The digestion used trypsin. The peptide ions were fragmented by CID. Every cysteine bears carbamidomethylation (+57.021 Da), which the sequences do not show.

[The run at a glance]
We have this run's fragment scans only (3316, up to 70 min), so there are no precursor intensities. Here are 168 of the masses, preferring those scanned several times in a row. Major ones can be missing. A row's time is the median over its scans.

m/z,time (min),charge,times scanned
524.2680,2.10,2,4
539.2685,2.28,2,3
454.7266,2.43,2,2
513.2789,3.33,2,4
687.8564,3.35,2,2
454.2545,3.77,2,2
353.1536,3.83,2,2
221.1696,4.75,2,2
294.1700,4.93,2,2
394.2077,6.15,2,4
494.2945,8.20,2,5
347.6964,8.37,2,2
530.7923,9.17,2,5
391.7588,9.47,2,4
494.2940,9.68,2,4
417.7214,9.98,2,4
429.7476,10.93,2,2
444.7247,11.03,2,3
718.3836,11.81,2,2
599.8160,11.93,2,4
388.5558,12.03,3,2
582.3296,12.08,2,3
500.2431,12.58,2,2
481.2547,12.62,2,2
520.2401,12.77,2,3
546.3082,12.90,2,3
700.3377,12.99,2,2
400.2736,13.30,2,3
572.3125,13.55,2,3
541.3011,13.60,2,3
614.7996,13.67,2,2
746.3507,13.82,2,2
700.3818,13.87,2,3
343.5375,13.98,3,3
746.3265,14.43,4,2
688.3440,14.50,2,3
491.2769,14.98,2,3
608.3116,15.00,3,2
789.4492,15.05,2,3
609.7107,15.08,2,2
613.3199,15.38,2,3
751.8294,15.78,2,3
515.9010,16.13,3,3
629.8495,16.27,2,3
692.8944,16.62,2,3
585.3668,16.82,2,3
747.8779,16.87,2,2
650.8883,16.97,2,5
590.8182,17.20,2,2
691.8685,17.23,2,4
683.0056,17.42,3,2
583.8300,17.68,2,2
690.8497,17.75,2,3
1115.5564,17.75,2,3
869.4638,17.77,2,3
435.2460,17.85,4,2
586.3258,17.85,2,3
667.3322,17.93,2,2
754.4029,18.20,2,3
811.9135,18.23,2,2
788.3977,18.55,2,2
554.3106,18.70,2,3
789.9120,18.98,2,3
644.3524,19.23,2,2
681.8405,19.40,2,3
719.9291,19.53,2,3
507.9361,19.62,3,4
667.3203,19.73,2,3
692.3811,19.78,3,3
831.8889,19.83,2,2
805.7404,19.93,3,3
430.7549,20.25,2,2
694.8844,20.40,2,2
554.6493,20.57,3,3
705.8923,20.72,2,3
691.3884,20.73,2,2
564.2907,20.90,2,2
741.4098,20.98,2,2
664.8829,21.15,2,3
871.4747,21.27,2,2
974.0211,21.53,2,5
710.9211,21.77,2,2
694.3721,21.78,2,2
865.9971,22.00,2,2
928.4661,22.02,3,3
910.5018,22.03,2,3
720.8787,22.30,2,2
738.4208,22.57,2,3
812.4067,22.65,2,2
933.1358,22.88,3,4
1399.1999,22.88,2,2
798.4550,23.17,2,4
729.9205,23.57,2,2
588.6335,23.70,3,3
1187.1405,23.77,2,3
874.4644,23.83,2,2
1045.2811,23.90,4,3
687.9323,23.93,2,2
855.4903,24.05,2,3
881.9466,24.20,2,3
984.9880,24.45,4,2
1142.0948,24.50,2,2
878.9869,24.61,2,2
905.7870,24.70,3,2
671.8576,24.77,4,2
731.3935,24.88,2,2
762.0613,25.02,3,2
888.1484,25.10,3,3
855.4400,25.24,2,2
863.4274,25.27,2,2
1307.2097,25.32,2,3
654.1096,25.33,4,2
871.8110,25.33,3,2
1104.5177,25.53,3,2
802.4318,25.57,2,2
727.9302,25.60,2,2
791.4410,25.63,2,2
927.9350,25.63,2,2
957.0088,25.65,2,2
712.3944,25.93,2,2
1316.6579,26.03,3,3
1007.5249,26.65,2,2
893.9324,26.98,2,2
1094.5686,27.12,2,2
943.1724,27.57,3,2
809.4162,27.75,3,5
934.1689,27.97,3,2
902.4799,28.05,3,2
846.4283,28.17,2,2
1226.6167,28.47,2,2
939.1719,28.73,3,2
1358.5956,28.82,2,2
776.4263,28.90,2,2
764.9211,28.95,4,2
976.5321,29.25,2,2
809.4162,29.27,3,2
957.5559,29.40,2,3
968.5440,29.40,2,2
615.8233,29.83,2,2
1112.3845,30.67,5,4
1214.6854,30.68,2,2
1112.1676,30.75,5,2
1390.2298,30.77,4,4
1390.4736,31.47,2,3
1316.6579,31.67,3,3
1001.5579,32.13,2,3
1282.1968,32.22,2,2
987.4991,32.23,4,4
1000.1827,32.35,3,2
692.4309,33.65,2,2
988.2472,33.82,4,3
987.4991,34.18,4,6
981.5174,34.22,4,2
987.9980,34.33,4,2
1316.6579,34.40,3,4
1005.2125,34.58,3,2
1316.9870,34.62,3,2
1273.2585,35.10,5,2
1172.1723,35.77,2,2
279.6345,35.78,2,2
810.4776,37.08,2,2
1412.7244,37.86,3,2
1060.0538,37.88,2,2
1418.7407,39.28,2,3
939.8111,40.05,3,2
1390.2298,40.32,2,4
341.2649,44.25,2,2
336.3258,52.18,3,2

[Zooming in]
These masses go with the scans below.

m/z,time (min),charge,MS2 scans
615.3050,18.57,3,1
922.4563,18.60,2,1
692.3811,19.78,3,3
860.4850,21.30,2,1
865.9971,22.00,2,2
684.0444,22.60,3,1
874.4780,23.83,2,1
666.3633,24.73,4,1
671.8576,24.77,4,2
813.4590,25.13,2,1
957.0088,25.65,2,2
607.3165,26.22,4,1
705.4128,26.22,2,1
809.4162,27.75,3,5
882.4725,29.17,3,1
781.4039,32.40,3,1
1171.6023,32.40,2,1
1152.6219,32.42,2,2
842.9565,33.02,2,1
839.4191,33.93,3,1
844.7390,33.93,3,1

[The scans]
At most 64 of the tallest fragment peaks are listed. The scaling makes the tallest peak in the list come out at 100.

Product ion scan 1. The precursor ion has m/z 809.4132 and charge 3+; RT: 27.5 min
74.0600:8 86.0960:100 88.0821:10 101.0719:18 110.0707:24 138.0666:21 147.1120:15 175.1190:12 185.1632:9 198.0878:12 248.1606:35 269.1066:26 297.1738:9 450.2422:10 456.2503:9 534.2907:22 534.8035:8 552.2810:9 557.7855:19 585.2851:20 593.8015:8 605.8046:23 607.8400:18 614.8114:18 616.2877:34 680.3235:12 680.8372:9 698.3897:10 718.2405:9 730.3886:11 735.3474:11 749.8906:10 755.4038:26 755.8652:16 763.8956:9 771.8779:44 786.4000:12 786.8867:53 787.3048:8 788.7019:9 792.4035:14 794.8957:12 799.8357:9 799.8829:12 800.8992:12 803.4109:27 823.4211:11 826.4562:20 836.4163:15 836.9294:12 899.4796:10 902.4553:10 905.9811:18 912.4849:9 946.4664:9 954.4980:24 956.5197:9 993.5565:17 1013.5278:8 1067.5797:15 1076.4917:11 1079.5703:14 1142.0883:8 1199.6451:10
Candidate: HMTFVIGINTNMIQAGLEAHTK
Estimated confidence: 99%
Peak identities: y1++ (74.0600); immonium L/I (86.0960); immonium Q (101.0719); immonium H (110.0707); y1 (147.1120); y2 (248.1606); b2 (269.1066); b8++ (450.2422); y4 (456.2503); y10++ (534.2907); b10++ (557.7855); b11-H2O++ (605.8046); b11++ (614.8114); b5 (616.2877); b12++ (680.3235); y6 (698.3897); y7 (755.4038); y14-NH3++ (755.8652); b7 (786.4000); b14-NH3++ (792.4035); b14++ (800.8992); precursor-H2O+++ (803.4109); y8 (826.4562); b15++ (836.4163); b8 (899.4796); y17++ (905.9811); b17-H2O++ (912.4849); y9 (954.4980); b9 (1013.5278); y10 (1067.5797); y20++ (1079.5703)

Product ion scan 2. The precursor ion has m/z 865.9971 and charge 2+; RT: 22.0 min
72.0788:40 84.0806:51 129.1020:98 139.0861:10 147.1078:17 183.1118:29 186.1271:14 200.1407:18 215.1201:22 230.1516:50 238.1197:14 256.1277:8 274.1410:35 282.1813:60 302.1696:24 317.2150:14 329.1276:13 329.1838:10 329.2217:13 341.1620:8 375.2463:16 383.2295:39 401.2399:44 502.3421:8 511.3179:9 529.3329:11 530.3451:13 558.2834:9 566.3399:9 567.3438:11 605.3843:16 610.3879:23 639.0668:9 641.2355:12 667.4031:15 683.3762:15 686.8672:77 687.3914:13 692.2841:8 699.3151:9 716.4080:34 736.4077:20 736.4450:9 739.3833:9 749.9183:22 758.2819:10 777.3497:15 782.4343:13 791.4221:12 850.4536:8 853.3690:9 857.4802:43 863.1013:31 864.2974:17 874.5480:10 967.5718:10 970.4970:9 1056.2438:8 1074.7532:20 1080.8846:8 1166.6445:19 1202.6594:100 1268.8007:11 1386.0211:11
Candidate: VTVTKPCAPIVTFGIK
Estimated confidence: 90%
Peak identities: immonium V (72.0788); immonium K-NH3 (84.0806); y1-H2O (129.1020); b2-H2O (183.1118); b3-H2O (282.1813); internal TVT (302.1696); y3 (317.2150); internal PCA (329.1276); b4-H2O (383.2295); b4 (401.2399); b5-H2O (511.3179); b5 (529.3329); y13++ (716.4080); b14++ (736.4077); precursor-NH3++ (857.4802); y8 (874.5480); b11 (1166.6445); y11 (1202.6594)

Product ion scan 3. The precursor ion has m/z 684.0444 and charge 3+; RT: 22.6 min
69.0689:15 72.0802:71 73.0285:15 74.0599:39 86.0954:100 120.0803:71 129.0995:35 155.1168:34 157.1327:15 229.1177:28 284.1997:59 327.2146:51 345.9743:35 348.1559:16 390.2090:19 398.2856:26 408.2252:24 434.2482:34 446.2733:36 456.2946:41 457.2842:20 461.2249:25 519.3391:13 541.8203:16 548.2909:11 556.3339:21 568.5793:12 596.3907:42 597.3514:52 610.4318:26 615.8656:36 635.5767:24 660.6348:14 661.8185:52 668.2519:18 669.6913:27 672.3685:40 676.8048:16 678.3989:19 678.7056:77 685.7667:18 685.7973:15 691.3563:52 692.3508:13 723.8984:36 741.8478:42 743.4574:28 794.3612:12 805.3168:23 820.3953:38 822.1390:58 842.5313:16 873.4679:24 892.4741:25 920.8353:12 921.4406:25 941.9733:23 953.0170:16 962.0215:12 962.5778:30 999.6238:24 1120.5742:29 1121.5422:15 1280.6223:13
Candidate: LRVQVFVSSITESDRWK
Estimated confidence: 99%
Peak identities: immonium V (72.0802); y1++ (74.0599); immonium L/I (86.0954); immonium F (120.0803); y7++ (461.2249); b10-H2O++ (556.3339); b5 (596.3907); b11++ (615.8656); y5 (691.3563); b13++ (723.8984); b6 (743.4574); y6 (820.3953); b7 (842.5313); y7 (921.4406); y9 (1121.5422)

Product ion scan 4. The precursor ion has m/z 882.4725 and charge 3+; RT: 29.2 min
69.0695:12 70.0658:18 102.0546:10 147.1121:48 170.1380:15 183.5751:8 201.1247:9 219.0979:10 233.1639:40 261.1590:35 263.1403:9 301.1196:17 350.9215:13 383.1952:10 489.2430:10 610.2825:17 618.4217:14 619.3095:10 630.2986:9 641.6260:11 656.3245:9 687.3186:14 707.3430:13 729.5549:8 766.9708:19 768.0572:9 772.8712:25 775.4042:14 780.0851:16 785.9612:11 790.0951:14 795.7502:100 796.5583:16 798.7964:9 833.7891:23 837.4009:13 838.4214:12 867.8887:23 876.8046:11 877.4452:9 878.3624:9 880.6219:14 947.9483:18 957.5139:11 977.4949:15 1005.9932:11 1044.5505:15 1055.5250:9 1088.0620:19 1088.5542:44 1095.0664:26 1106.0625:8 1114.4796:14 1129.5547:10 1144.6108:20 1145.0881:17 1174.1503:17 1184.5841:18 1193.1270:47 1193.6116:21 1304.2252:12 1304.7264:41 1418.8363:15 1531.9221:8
Candidate: FLPISSSSAADIPVHIQIDAITALK and a potassium ion in place of a proton (+37.956 Da), position not fixed by the fragments
Estimated confidence: 40%
Peak identities: immonium P (70.0658); y1 (147.1121); a2 (233.1639); b2 (261.1590); y23+++ (795.7502); precursor-NH3+++ (876.8046); y18++ (957.5139); y20++ (1044.5505); y21++ (1088.0620); y21++ M+1 (1088.5542); b11 (1114.4796); y22++ (1144.6108); b23-H2O++ (1184.5841); y23++ (1193.1270); b23++ (1193.6116); y13 (1418.8363); y14 (1531.9221)

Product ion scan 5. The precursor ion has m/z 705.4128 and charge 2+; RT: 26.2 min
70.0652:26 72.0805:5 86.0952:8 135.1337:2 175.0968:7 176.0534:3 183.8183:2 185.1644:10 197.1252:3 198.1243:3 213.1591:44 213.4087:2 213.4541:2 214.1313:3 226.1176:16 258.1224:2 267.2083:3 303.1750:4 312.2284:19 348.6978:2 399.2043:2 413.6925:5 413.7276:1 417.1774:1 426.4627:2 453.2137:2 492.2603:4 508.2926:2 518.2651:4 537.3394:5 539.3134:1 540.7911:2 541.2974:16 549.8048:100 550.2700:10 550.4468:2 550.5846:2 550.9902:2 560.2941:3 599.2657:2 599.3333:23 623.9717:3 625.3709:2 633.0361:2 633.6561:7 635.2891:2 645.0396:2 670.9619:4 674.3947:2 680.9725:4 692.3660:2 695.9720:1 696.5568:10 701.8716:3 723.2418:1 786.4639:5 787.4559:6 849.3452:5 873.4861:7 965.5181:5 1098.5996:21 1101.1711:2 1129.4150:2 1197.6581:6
Candidate: LVVPQSLLAWQR
Estimated confidence: 90%
Peak identities: immonium P (70.0652); immonium V (72.0805); immonium L/I (86.0952); a2 (185.1644); internal PQ-CO (198.1243); b2 (213.1591); internal PQ (226.1176); internal AW (258.1224); y2 (303.1750); b3 (312.2284); b5 (537.3394); internal PQSLL (539.3134); y9-H2O++ (540.7911); y9-NH3++ (541.2974); y9++ (549.8048); y4 (560.2941); y10++ (599.3333); y6 (786.4639); y7 (873.4861); y9 (1098.5996); y10 (1197.6581)

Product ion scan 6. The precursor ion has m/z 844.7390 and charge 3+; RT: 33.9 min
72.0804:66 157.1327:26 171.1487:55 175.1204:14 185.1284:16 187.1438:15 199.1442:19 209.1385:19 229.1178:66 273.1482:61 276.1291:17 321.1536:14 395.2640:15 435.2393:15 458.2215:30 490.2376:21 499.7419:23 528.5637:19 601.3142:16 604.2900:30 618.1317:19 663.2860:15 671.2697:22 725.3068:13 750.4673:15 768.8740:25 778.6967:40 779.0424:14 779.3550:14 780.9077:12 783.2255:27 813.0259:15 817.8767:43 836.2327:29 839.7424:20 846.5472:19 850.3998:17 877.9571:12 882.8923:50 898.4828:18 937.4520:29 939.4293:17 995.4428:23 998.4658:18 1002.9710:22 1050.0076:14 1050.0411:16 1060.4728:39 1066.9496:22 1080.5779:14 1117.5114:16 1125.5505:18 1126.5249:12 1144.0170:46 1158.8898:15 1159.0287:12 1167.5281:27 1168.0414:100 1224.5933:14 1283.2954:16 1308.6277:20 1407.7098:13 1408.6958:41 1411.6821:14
Candidate: no confident match

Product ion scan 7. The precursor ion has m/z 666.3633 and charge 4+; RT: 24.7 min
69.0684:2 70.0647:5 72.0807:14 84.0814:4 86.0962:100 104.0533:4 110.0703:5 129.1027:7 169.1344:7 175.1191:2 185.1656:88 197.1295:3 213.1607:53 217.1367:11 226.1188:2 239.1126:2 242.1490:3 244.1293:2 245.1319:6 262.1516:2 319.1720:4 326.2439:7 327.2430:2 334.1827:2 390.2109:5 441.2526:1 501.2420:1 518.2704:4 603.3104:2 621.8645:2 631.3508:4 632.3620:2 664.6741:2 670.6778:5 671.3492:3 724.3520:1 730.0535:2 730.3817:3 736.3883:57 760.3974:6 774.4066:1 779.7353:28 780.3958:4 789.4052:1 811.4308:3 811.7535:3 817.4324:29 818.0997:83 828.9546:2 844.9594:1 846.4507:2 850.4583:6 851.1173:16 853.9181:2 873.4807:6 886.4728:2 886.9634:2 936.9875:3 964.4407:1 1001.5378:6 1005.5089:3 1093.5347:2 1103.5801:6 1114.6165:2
Candidate: IVLMPVHTDADIDKIQLEIQAGSR
Estimated confidence: 99%
Peak identities: immonium P (70.0647); immonium V (72.0807); immonium K-NH3 (84.0814); immonium L/I (86.0962); immonium M (104.0533); immonium H (110.0703); internal PV-CO (169.1344); y1 (175.1191); a2 (185.1656); internal PV (197.1295); b2 (213.1607); internal LM-CO (217.1367); internal HT (239.1126); internal IQ (242.1490); internal DK (244.1293); internal LM (245.1319); y2 (262.1516); y3 (319.1720); b3 (326.2439); y4 (390.2109); internal VLMP (441.2526); y5-NH3 (501.2420); y5 (518.2704); y11++ (621.8645); y6 (631.3508); y18+++ (670.6778); y7 (760.3974); y21+++ (779.7353); y22+++ (817.4324); y15++ (828.9546); y23+++ (850.4583); y8 (873.4807); y16++ (886.4728); b16-NH3++ (886.9634); y17++ (936.9875); y9 (1001.5378); y18++ (1005.5089); y20++ (1103.5801); y10 (1114.6165)

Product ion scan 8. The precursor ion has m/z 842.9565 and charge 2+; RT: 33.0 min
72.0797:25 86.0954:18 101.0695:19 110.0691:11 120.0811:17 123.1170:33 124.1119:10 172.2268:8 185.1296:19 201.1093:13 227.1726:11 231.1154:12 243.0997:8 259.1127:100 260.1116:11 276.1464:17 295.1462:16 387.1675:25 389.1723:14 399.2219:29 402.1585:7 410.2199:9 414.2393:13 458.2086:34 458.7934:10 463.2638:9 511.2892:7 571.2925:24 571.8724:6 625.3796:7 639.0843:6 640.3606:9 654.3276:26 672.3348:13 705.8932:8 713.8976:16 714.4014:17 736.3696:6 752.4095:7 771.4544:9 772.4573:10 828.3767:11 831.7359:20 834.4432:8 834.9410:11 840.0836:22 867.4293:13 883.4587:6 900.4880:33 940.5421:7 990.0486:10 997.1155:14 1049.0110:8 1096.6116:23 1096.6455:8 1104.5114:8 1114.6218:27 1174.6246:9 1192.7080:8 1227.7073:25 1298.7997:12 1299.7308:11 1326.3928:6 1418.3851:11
Candidate: [+27.9949]-MVQAITLEIFLNHK
Estimated confidence: 85%
Peak identities: immonium V (72.0797); immonium L/I (86.0954); immonium Q (101.0695); immonium H (110.0691); immonium F (120.0811); internal AI (185.1296); a2 (231.1154); b2 (259.1127); b3 (387.1675); b4 (458.2086); y4 (511.2892); b5 (571.2925); b6-H2O (654.3276); b6 (672.3348); y12++ (713.8976); y12++ M+1 (714.4014); y6 (771.4544); precursor-NH3++ (834.4432); precursor-NH3++ M+1 (834.9410); y7-NH3 (883.4587); y7 (900.4880); y9-H2O (1096.6116); y9 (1114.6218); b10 (1174.6246); y10 (1227.7073)

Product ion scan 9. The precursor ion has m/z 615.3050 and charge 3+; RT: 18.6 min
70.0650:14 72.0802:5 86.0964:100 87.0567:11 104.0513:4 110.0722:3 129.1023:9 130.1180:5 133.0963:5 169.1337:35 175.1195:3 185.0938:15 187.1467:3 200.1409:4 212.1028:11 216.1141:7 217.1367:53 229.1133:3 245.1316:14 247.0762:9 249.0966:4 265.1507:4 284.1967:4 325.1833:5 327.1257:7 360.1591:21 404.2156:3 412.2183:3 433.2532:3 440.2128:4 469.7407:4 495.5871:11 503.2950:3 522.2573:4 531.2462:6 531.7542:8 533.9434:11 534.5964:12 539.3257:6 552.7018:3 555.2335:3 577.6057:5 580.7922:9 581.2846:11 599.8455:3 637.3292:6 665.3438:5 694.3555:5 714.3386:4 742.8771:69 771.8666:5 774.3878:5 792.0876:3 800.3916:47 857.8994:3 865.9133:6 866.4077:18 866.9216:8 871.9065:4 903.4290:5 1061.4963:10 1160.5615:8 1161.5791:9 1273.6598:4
Candidate: IMDPNIVGTEHYEVAR
Estimated confidence: 99%
Peak identities: immonium P (70.0650); immonium V (72.0802); immonium L/I (86.0964); immonium N (87.0567); immonium M (104.0513); immonium H (110.0722); y1 (175.1195); internal PN (212.1028); a2 (217.1367); b2 (245.1316); internal MD (247.0762); b3 (360.1591); internal DPNI (440.2128); y13+++ (495.5871); y9-H2O++ (522.2573); y9++ (531.2462); y15+++ (577.6057); y10++ (580.7922); y5 (637.3292); y12++ (694.3555); y13++ (742.8771); y6 (774.3878); y14++ (800.3916); y15++ (865.9133); y7 (903.4290); y9 (1061.4963); y10 (1160.5615); y11 (1273.6598)

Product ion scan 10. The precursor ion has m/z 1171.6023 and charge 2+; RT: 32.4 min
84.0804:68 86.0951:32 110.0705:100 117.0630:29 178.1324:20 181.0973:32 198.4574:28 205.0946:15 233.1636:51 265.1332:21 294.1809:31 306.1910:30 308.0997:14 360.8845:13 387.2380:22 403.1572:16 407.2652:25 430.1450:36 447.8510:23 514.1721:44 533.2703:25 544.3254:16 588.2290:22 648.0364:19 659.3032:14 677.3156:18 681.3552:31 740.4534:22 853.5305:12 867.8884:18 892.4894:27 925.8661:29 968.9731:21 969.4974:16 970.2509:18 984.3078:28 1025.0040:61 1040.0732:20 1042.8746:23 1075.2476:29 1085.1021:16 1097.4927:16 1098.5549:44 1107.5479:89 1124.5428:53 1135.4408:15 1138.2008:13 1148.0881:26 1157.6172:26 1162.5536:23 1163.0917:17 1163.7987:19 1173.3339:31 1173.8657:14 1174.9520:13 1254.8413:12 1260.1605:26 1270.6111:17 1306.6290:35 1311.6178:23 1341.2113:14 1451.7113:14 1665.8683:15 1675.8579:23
Candidate: GSLQYQFGSELLQLPVHLFK plus a potassium ion in place of a proton (+37.956 Da), site not determined
Estimated confidence: 40%
Peak identities: immonium K-NH3 (84.0804); immonium L/I (86.0951); immonium H (110.0705); y2 (294.1809); y3 (407.2652); internal LQYQ (533.2703); y4 (544.3254); b6-H2O (659.3032); b6 (677.3156); y6 (740.4534); y7 (853.5305); b18++ (1025.0040); b19++ (1098.5549); b10 (1135.4408); precursor-NH3++ (1163.0917); y14 (1665.8683)

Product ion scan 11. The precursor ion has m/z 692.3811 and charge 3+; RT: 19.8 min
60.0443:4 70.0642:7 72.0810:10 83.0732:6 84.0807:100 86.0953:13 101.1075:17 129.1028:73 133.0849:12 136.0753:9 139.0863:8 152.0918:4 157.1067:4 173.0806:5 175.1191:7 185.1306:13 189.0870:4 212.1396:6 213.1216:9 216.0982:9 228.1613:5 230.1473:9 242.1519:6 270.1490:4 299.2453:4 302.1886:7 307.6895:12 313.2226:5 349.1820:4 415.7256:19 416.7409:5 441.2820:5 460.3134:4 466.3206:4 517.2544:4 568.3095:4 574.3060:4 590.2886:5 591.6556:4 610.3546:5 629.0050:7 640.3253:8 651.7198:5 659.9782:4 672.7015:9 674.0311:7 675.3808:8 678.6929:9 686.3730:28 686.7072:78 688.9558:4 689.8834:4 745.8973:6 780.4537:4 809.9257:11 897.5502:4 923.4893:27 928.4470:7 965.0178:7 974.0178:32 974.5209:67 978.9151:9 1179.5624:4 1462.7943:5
Candidate: KTGGLQLVVYADTDSVRPR
Estimated confidence: 90%
Peak identities: immonium S (60.0443); immonium P (70.0642); immonium V (72.0810); immonium K-NH3 (84.0807); immonium L/I (86.0953); a1 (101.1075); immonium Y (136.0753); y1-H2O (157.1067); y1 (175.1191); b2-H2O (212.1396); b2-NH3 (213.1216); internal TGG (216.0982); b2 (230.1473); y5++ (307.6895); y7++ (415.7256); b6-NH3 (568.3095); y10++ (590.2886); precursor-H2O+++ (686.3730); precursor-NH3+++ (686.7072); y13++ (745.8973); b8-NH3 (780.4537); y14++ (809.9257); y17++ (923.4893); y8-NH3 (928.4470); y18-H2O++ (965.0178); y18++ (974.0178); y18++ M+1 (974.5209); y10 (1179.5624)

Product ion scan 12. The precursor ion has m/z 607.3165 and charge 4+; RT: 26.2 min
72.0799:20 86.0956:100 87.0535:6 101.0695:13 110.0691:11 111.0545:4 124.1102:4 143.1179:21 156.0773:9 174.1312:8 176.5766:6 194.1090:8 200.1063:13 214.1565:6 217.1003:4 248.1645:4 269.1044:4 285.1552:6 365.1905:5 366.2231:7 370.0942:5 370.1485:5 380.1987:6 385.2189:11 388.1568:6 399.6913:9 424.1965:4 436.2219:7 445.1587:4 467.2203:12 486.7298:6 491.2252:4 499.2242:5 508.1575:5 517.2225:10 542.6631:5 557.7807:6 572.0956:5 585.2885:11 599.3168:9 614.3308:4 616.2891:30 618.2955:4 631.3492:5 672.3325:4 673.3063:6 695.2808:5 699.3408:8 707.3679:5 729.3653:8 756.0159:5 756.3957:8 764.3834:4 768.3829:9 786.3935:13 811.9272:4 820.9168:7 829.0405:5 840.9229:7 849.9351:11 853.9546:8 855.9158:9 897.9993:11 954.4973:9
Same neutral mass as scan 1, at another charge. The peaks in common include that scan's b2, b5, b7, b10++, y2 and y9.
Candidate: HMTFVIGINTNMIQAGLEAHTK
Estimated confidence: 99%
Peak identities: immonium V (72.0799); immonium L/I (86.0956); immonium N (87.0535); immonium Q (101.0695); immonium H (110.0691); b3-H2O++ (176.5766); y2 (248.1645); b2 (269.1044); internal GIN (285.1552); b6++ (365.1905); b3 (370.1485); y3 (385.2189); b4 (517.2225); b10++ (557.7807); y5 (585.2885); b5 (616.2891); y13++ (707.3679); b6 (729.3653); y14++ (764.3834); b7-H2O (768.3829); b7 (786.3935); y15-H2O++ (811.9272); y15++ (820.9168); y16-NH3++ (840.9229); b16-H2O++ (855.9158); y9 (954.4973)

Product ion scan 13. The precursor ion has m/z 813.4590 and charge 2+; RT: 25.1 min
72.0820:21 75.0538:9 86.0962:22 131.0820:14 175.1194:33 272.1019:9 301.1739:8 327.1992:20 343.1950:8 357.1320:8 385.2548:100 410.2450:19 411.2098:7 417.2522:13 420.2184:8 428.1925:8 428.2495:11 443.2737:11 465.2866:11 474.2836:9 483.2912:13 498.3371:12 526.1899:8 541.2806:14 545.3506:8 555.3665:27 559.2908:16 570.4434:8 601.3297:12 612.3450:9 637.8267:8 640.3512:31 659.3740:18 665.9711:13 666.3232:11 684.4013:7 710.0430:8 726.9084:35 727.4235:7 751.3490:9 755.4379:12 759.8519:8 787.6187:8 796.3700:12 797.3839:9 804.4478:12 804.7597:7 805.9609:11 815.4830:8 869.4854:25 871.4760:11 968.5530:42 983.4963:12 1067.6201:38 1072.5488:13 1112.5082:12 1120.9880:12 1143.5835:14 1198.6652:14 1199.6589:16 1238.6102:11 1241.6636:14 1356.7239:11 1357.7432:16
Candidate: GVIGTMVVNAEGIPIR
Estimated confidence: 99%
Peak identities: immonium V (72.0820); immonium L/I (86.0962); y1 (175.1194); b4 (327.1992); y3 (385.2548); b5-H2O (410.2450); b5 (428.2495); y4 (498.3371); b6-H2O (541.2806); y5 (555.3665); b6 (559.2908); b7-H2O (640.3512); y6 (684.4013); y14-NH3++ (726.9084); y7 (755.4379); precursor-H2O++ (804.4478); y8 (869.4854); b9 (871.4760); y9 (968.5530); y10 (1067.6201); y11 (1198.6652); y11 M+1 (1199.6589); b13 (1241.6636); y13 (1356.7239)

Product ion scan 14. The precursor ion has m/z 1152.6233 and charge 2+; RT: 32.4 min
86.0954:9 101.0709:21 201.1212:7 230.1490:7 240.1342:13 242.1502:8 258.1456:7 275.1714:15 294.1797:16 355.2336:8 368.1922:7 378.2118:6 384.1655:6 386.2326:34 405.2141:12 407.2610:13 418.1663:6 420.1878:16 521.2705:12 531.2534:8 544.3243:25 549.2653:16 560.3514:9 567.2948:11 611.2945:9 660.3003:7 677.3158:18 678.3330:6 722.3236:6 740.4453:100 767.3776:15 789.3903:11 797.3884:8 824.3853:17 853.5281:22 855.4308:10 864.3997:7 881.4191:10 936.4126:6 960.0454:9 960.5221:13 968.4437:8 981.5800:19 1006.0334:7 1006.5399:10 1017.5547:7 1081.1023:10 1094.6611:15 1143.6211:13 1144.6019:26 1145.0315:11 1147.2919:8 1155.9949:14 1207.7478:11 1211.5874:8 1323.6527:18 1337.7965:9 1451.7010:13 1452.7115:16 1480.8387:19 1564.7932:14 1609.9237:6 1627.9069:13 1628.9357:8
Candidate: GSLQYQFGSELLQLPVHLFK
Estimated confidence: 99%
Peak identities: immonium L/I (86.0954); immonium Q (101.0709); internal SL (201.1212); a3 (230.1490); b3-H2O (240.1342); internal LQ (242.1502); b3 (258.1456); y2 (294.1797); internal LLQ (355.2336); b4-H2O (368.1922); internal LQY (405.2141); y3 (407.2610); internal QYQ (420.1878); a5 (521.2705); b5-H2O (531.2534); y4 (544.3243); b5 (549.2653); b6-NH3 (660.3003); b6 (677.3158); y6 (740.4453); b7 (824.3853); y7 (853.5281); b8-NH3 (864.3997); b8 (881.4191); b9 (968.4437); y8 (981.5800); b18++ (1006.0334); b18++ M+1 (1006.5399); y9 (1094.6611); precursor-H2O++ (1143.6211); y10 (1207.7478); b12 (1323.6527); b13 (1451.7010); b13 M+1 (1452.7115); y13 (1480.8387); b14 (1564.7932); y14-H2O (1609.9237); y14 (1627.9069)

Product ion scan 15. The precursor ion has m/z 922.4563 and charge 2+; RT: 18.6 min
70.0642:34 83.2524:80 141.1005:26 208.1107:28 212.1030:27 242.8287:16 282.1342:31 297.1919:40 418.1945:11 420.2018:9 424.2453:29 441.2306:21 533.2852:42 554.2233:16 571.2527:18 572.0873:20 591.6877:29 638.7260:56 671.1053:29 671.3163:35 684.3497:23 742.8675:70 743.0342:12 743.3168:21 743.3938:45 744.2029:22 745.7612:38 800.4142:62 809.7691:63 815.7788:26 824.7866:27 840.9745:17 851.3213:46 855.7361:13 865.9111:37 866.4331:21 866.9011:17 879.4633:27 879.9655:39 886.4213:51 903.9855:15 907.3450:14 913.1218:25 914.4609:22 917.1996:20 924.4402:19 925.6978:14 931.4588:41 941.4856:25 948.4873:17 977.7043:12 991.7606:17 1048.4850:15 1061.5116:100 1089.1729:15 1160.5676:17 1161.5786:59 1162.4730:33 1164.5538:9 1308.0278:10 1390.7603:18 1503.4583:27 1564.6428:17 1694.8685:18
The same neutral mass as scan 9, in a different charge state and at about the same time. Recurring here: scan 9's y9, y10, y13++ and y15++.
Candidate: IMDPNIVGTEHYEVAR
Estimated confidence: 90%
Peak identities: immonium P (70.0642); b5-NH3 (554.2233); b5 (571.2527); b6 (684.3497); y13++ (742.8675); y15++ (865.9111); y7-NH3 (886.4213); b9-NH3 (924.4402); b9 (941.4856); y9 (1061.5116); y10 (1160.5676)

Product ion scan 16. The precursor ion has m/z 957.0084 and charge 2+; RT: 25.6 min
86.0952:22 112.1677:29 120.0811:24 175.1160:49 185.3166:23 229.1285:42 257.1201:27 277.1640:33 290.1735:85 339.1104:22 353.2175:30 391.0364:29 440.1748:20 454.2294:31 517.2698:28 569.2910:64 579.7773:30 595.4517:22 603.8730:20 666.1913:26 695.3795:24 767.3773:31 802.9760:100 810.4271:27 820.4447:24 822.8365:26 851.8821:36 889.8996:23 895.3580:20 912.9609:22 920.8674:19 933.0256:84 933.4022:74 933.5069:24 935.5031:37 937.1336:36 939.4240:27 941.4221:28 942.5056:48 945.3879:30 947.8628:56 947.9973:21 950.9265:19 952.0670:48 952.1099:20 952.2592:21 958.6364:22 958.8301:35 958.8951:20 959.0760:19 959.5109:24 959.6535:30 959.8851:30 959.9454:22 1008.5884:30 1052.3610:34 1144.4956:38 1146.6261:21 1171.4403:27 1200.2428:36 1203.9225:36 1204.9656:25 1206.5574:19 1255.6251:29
Candidate: AGQFLLDVSQTTVVSGIR with a sodium ion in place of a proton (+21.982 Da); the site is not settled
Estimated confidence: 25%
Peak identities: immonium L/I (86.0952); immonium F (120.0811); y1 (175.1160); a3 (229.1285); b3 (257.1201); b5 (517.2698); y17-NH3++ (912.9609); precursor-H2O++ (947.9973); y11 (1146.6261)

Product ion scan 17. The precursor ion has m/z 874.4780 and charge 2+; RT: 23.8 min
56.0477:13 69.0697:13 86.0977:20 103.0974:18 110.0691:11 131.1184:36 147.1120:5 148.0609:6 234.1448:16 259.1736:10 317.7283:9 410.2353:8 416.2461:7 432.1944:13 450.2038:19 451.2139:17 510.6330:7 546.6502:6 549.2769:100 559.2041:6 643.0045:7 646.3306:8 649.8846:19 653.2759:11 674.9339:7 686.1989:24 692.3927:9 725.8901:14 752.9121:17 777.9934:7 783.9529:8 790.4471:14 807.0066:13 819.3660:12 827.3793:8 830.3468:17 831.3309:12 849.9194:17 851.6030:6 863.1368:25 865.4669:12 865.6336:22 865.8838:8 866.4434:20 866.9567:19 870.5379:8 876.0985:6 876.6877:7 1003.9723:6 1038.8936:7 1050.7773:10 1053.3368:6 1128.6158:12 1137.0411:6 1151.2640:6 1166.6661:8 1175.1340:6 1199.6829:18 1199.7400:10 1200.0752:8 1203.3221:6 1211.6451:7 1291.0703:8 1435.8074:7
Candidate: [+27.9949]-VNAHVPVNVVATIQMK
Estimated confidence: 30%
Peak identities: immonium L/I (86.0977); immonium H (110.0691); y1 (147.1120); b4-H2O (432.1944); b4 (450.2038); b5 (549.2769); b6 (646.3306); y12++ (649.8846); y7 (790.4471); precursor-H2O++ (865.4669); b11 (1128.6158); y11 (1199.6829); b12-H2O (1211.6451); y13 (1435.8074)

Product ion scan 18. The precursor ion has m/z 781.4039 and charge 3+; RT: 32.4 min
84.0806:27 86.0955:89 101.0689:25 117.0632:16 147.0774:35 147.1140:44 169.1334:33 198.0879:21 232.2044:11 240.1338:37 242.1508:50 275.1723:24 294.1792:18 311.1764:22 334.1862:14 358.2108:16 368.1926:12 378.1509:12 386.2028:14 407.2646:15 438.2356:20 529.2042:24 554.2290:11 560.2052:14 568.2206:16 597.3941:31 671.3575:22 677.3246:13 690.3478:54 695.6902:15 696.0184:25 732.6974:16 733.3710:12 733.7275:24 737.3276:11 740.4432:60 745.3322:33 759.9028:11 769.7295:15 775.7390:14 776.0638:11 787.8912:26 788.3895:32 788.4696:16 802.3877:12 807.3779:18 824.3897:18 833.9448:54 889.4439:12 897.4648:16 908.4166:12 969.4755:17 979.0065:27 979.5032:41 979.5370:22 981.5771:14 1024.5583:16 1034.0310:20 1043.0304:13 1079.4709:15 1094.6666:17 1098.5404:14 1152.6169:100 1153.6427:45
Against scan 14, the neutral mass is about 37.96 Da heavier. The peaks in common include scan 14's b6, b7, y2, y3, y6, y8 and y9.
Candidate: GSLQYQFGSELLQLPVHLFK with a potassium ion in place of a proton (+37.956 Da) (unlocalised)
Estimated confidence: 90%
Peak identities: immonium K-NH3 (84.0806); immonium L/I (86.0955); y1 (147.1140); b3-H2O (240.1338); y2 (294.1792); internal PVH (334.1862); b4-H2O (368.1926); b4 (386.2028); y3 (407.2646); b6 (677.3246); y17+++ (695.6902); y17+++ M+1 (696.0184); y6 (740.4432); y13++ (759.9028); b7-NH3 (807.3779); b7 (824.3897); y15++ (897.4648); y16++ (979.0065); y16++ M+1 (979.5032); y8 (981.5771); y17-H2O++ (1034.0310); y17++ (1043.0304); y9 (1094.6666); b19++ (1098.5404)

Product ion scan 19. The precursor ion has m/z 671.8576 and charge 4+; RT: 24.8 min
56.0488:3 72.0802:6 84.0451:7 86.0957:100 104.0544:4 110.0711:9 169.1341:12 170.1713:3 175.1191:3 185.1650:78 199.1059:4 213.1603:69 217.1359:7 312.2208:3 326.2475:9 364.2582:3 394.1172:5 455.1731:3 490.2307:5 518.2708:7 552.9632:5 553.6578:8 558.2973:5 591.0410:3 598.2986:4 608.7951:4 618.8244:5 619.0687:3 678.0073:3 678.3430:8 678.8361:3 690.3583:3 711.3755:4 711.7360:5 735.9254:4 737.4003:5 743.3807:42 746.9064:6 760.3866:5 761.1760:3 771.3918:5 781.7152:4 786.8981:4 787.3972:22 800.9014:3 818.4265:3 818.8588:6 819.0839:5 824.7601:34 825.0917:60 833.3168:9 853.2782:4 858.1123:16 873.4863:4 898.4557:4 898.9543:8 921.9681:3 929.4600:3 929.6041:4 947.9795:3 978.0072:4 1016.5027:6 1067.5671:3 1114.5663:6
Candidate: IVLMPVHTDADIDKIQLEIQAGSR + a sodium ion in place of a proton (+21.982 Da) (site open)
Estimated confidence: 40%
Peak identities: immonium V (72.0802); immonium E-H2O (84.0451); immonium L/I (86.0957); immonium M (104.0544); immonium H (110.0711); y1 (175.1191); a2 (185.1650); b2 (213.1603); b3 (326.2475); y5 (518.2708); y18+++ (678.0073); y12++ (690.3583); y20+++ (743.3807); y13++ (746.9064); y7 (760.3866); y22+++ (824.7601); y22+++ M+1 (825.0917); y8 (873.4863); y17++ (947.9795); y18++ (1016.5027); y20++ (1114.5663)

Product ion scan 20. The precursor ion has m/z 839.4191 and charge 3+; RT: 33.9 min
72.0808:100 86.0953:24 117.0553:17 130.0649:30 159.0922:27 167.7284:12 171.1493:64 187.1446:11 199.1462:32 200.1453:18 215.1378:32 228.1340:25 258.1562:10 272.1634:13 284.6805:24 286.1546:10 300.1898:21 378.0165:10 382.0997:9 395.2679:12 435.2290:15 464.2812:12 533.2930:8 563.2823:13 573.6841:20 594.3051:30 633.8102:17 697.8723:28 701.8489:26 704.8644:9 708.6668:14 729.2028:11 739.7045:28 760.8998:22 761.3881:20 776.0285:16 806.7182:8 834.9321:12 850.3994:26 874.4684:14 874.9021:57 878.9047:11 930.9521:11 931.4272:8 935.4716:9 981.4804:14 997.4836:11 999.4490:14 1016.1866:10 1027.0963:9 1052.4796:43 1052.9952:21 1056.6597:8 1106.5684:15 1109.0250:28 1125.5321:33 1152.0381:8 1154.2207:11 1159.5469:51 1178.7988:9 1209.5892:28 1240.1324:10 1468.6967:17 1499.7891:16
Candidate: VVTLDQIESVWVQFASEQPYR + a sodium ion in place of a proton (+21.982 Da) (site open)
Estimated confidence: 40%
Peak identities: immonium V (72.0808); immonium L/I (86.0953); immonium W (159.0922); a2 (171.1493); b2 (199.1462); b3 (300.1898); b4-H2O (395.2679); y3 (435.2290); y4 (563.2823); y7 (850.3994); y15++ (930.9521); y8 (997.4836); y17++ (1052.4796); b10 (1106.5684); y18++ (1109.0250); y9 (1125.5321); y19++ (1159.5469)

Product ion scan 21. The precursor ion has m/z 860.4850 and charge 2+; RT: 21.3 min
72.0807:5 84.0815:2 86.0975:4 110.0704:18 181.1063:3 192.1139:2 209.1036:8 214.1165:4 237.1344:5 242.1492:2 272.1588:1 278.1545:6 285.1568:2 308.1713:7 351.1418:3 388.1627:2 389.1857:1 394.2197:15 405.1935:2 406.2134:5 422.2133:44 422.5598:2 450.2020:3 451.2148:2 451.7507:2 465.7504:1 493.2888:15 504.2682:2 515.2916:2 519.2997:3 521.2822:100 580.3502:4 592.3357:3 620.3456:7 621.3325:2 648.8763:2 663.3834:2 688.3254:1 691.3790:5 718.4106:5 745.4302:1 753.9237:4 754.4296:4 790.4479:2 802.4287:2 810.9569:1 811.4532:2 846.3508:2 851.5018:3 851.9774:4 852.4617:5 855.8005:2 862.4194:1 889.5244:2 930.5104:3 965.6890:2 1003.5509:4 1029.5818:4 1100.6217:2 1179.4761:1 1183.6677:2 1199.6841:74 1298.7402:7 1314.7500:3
Candidate: VNAHVPVNVVATIQMK
Estimated confidence: 99%
Peak identities: immonium V (72.0807); immonium K-NH3 (84.0815); immonium L/I (86.0975); immonium H (110.0704); internal AH-CO (181.1063); internal AH (209.1036); b2 (214.1165); internal HV (237.1344); internal IQ (242.1492); internal VAT (272.1588); y2 (278.1545); b3 (285.1568); internal AHV (308.1713); y3-NH3 (389.1857); a4 (394.2197); b4-NH3 (405.1935); y3 (406.2134); b4 (422.2133); a5 (493.2888); b10++ (515.2916); y4 (519.2997); b5 (521.2822); b12-H2O++ (592.3357); y5 (620.3456); b13-H2O++ (648.8763); y6 (691.3790); y13++ (718.4106); y14++ (753.9237); y14++ M+1 (754.4296); y7 (790.4479); y15-NH3++ (802.4287); y15++ (810.9569); y15++ M+1 (811.4532); precursor-NH3++ (851.9774); y8 (889.5244); b9 (930.5104); y9 (1003.5509); b10 (1029.5818); b11 (1100.6217); b12-H2O (1183.6677); y11 (1199.6841); y12 (1298.7402); b13 (1314.7500)

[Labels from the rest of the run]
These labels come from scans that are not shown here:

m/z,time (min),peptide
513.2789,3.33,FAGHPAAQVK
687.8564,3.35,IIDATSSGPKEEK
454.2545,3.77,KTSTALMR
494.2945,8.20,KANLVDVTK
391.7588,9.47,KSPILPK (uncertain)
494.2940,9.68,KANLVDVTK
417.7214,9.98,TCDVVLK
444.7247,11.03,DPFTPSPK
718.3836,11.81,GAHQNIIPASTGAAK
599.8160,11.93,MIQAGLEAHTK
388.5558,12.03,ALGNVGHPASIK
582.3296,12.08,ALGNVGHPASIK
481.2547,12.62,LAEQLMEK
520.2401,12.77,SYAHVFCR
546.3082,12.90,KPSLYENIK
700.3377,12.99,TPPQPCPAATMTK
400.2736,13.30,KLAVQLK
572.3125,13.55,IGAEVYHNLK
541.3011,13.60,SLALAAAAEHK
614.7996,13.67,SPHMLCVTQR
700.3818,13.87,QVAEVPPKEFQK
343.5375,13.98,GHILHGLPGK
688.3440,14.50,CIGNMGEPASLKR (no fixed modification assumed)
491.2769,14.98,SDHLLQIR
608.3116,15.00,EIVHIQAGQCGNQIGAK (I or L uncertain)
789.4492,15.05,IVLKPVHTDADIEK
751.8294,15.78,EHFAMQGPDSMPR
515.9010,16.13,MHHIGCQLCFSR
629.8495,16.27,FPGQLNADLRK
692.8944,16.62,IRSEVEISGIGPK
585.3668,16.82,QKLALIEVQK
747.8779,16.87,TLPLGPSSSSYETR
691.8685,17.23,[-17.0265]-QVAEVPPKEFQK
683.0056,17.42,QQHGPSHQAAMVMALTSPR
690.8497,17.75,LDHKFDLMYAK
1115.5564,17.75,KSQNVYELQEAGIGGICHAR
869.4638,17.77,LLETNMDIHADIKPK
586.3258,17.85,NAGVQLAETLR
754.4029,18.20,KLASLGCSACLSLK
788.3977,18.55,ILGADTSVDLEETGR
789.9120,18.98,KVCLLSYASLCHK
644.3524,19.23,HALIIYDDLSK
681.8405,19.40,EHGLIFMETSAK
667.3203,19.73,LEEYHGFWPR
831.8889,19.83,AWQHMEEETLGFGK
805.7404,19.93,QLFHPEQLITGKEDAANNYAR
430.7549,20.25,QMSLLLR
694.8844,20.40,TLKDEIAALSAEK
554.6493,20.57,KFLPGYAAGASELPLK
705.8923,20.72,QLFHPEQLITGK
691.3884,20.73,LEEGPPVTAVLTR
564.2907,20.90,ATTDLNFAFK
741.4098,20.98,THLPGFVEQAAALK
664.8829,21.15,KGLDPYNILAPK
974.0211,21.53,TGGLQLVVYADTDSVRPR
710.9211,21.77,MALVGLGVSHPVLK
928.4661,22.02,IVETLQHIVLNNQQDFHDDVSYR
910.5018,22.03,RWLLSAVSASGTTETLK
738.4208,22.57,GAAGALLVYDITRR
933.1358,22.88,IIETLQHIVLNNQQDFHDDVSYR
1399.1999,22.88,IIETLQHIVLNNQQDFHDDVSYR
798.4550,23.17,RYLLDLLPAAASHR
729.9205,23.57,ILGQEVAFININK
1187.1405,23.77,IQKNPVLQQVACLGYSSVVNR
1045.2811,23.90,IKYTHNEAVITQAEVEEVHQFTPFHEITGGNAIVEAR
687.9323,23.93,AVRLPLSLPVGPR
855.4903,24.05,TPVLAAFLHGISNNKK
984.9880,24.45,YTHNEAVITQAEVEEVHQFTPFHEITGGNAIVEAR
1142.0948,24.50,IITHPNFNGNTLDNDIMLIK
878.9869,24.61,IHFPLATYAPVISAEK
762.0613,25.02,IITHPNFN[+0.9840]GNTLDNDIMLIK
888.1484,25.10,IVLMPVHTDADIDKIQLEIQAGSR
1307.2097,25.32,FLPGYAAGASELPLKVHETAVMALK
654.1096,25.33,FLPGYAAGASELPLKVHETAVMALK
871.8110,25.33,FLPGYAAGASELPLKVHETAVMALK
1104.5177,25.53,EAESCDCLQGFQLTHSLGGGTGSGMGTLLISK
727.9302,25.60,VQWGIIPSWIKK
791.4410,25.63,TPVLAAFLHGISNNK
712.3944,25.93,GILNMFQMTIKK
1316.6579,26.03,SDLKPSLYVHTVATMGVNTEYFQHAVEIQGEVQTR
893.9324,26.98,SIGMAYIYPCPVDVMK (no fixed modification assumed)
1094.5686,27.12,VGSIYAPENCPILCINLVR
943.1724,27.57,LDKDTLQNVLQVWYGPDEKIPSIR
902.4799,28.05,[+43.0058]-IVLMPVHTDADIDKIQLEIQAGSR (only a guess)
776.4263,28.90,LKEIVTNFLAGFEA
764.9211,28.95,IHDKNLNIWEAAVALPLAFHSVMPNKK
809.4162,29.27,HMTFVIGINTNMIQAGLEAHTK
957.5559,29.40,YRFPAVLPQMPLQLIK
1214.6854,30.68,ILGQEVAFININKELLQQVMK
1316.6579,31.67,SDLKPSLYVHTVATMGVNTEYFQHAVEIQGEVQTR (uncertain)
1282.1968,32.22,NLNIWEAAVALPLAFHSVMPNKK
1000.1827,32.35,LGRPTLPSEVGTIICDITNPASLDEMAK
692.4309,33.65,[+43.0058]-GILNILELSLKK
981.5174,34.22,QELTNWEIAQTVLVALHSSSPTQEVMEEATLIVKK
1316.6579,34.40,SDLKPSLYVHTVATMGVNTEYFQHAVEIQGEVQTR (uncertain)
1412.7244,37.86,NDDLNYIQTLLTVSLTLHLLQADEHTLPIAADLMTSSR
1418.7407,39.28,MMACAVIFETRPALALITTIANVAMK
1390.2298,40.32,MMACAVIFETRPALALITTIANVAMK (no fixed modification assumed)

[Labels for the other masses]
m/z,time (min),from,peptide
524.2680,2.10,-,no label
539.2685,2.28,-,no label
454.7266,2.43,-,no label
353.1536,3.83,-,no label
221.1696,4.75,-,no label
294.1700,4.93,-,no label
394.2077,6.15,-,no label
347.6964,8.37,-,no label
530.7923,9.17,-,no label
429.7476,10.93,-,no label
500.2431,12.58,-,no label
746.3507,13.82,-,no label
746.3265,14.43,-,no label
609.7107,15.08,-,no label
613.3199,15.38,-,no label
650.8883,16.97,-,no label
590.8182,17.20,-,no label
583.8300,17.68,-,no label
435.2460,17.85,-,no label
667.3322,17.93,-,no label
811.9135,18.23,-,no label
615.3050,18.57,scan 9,IMDPNIVGTEHYEVAR
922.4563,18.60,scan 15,IMDPNIVGTEHYEVAR
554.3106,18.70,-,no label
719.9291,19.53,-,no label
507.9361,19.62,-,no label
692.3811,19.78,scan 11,KTGGLQLVVYADTDSVRPR
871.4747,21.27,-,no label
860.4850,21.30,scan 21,VNAHVPVNVVATIQMK
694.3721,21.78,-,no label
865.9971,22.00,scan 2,VTVTKPCAPIVTFGIK
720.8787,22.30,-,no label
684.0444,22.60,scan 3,LRVQVFVSSITESDRWK
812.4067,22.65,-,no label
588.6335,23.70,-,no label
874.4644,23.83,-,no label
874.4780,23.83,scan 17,[+27.9949]-VNAHVPVNVVATIQMK (only a guess)
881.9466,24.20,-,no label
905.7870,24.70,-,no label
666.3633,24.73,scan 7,IVLMPVHTDADIDKIQLEIQAGSR
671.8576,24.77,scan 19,IVLMPVHTDADIDKIQLEIQAGSR with a sodium ion in place of a proton (+21.982 Da); the site is not settled (only a guess)
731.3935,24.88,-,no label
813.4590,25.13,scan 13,GVIGTMVVNAEGIPIR
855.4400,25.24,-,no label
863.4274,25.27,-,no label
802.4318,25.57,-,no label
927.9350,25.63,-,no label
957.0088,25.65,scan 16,AGQFLLDVSQTTVVSGIR with a sodium ion in place of a proton (+21.982 Da); the site is not settled (only a guess)
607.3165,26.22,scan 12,HMTFVIGINTNMIQAGLEAHTK
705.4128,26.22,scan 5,LVVPQSLLAWQR
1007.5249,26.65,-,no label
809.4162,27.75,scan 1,HMTFVIGINTNMIQAGLEAHTK
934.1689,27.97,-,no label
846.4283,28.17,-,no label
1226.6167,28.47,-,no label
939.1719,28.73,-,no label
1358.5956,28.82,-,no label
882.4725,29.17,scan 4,"FLPISSSSAADIPVHIQIDAITALK and a potassium ion in place of a proton (+37.956 Da), position not fixed by the fragments (only a guess)"
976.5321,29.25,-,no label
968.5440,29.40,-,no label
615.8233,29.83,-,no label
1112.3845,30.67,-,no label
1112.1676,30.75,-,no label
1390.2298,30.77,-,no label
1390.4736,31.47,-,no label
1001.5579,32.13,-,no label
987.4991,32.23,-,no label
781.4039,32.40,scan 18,GSLQYQFGSELLQLPVHLFK with a potassium ion in place of a proton (+37.956 Da) (unlocalised)
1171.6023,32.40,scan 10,"GSLQYQFGSELLQLPVHLFK and a potassium ion in place of a proton (+37.956 Da), position not fixed by the fragments (only a guess)"
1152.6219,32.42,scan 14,GSLQYQFGSELLQLPVHLFK
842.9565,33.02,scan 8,[+27.9949]-MVQAITLEIFLNHK
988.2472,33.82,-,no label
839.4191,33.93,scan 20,"VVTLDQIESVWVQFASEQPYR plus a sodium ion in place of a proton (+21.982 Da), site not determined (only a guess)"
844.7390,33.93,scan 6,no label
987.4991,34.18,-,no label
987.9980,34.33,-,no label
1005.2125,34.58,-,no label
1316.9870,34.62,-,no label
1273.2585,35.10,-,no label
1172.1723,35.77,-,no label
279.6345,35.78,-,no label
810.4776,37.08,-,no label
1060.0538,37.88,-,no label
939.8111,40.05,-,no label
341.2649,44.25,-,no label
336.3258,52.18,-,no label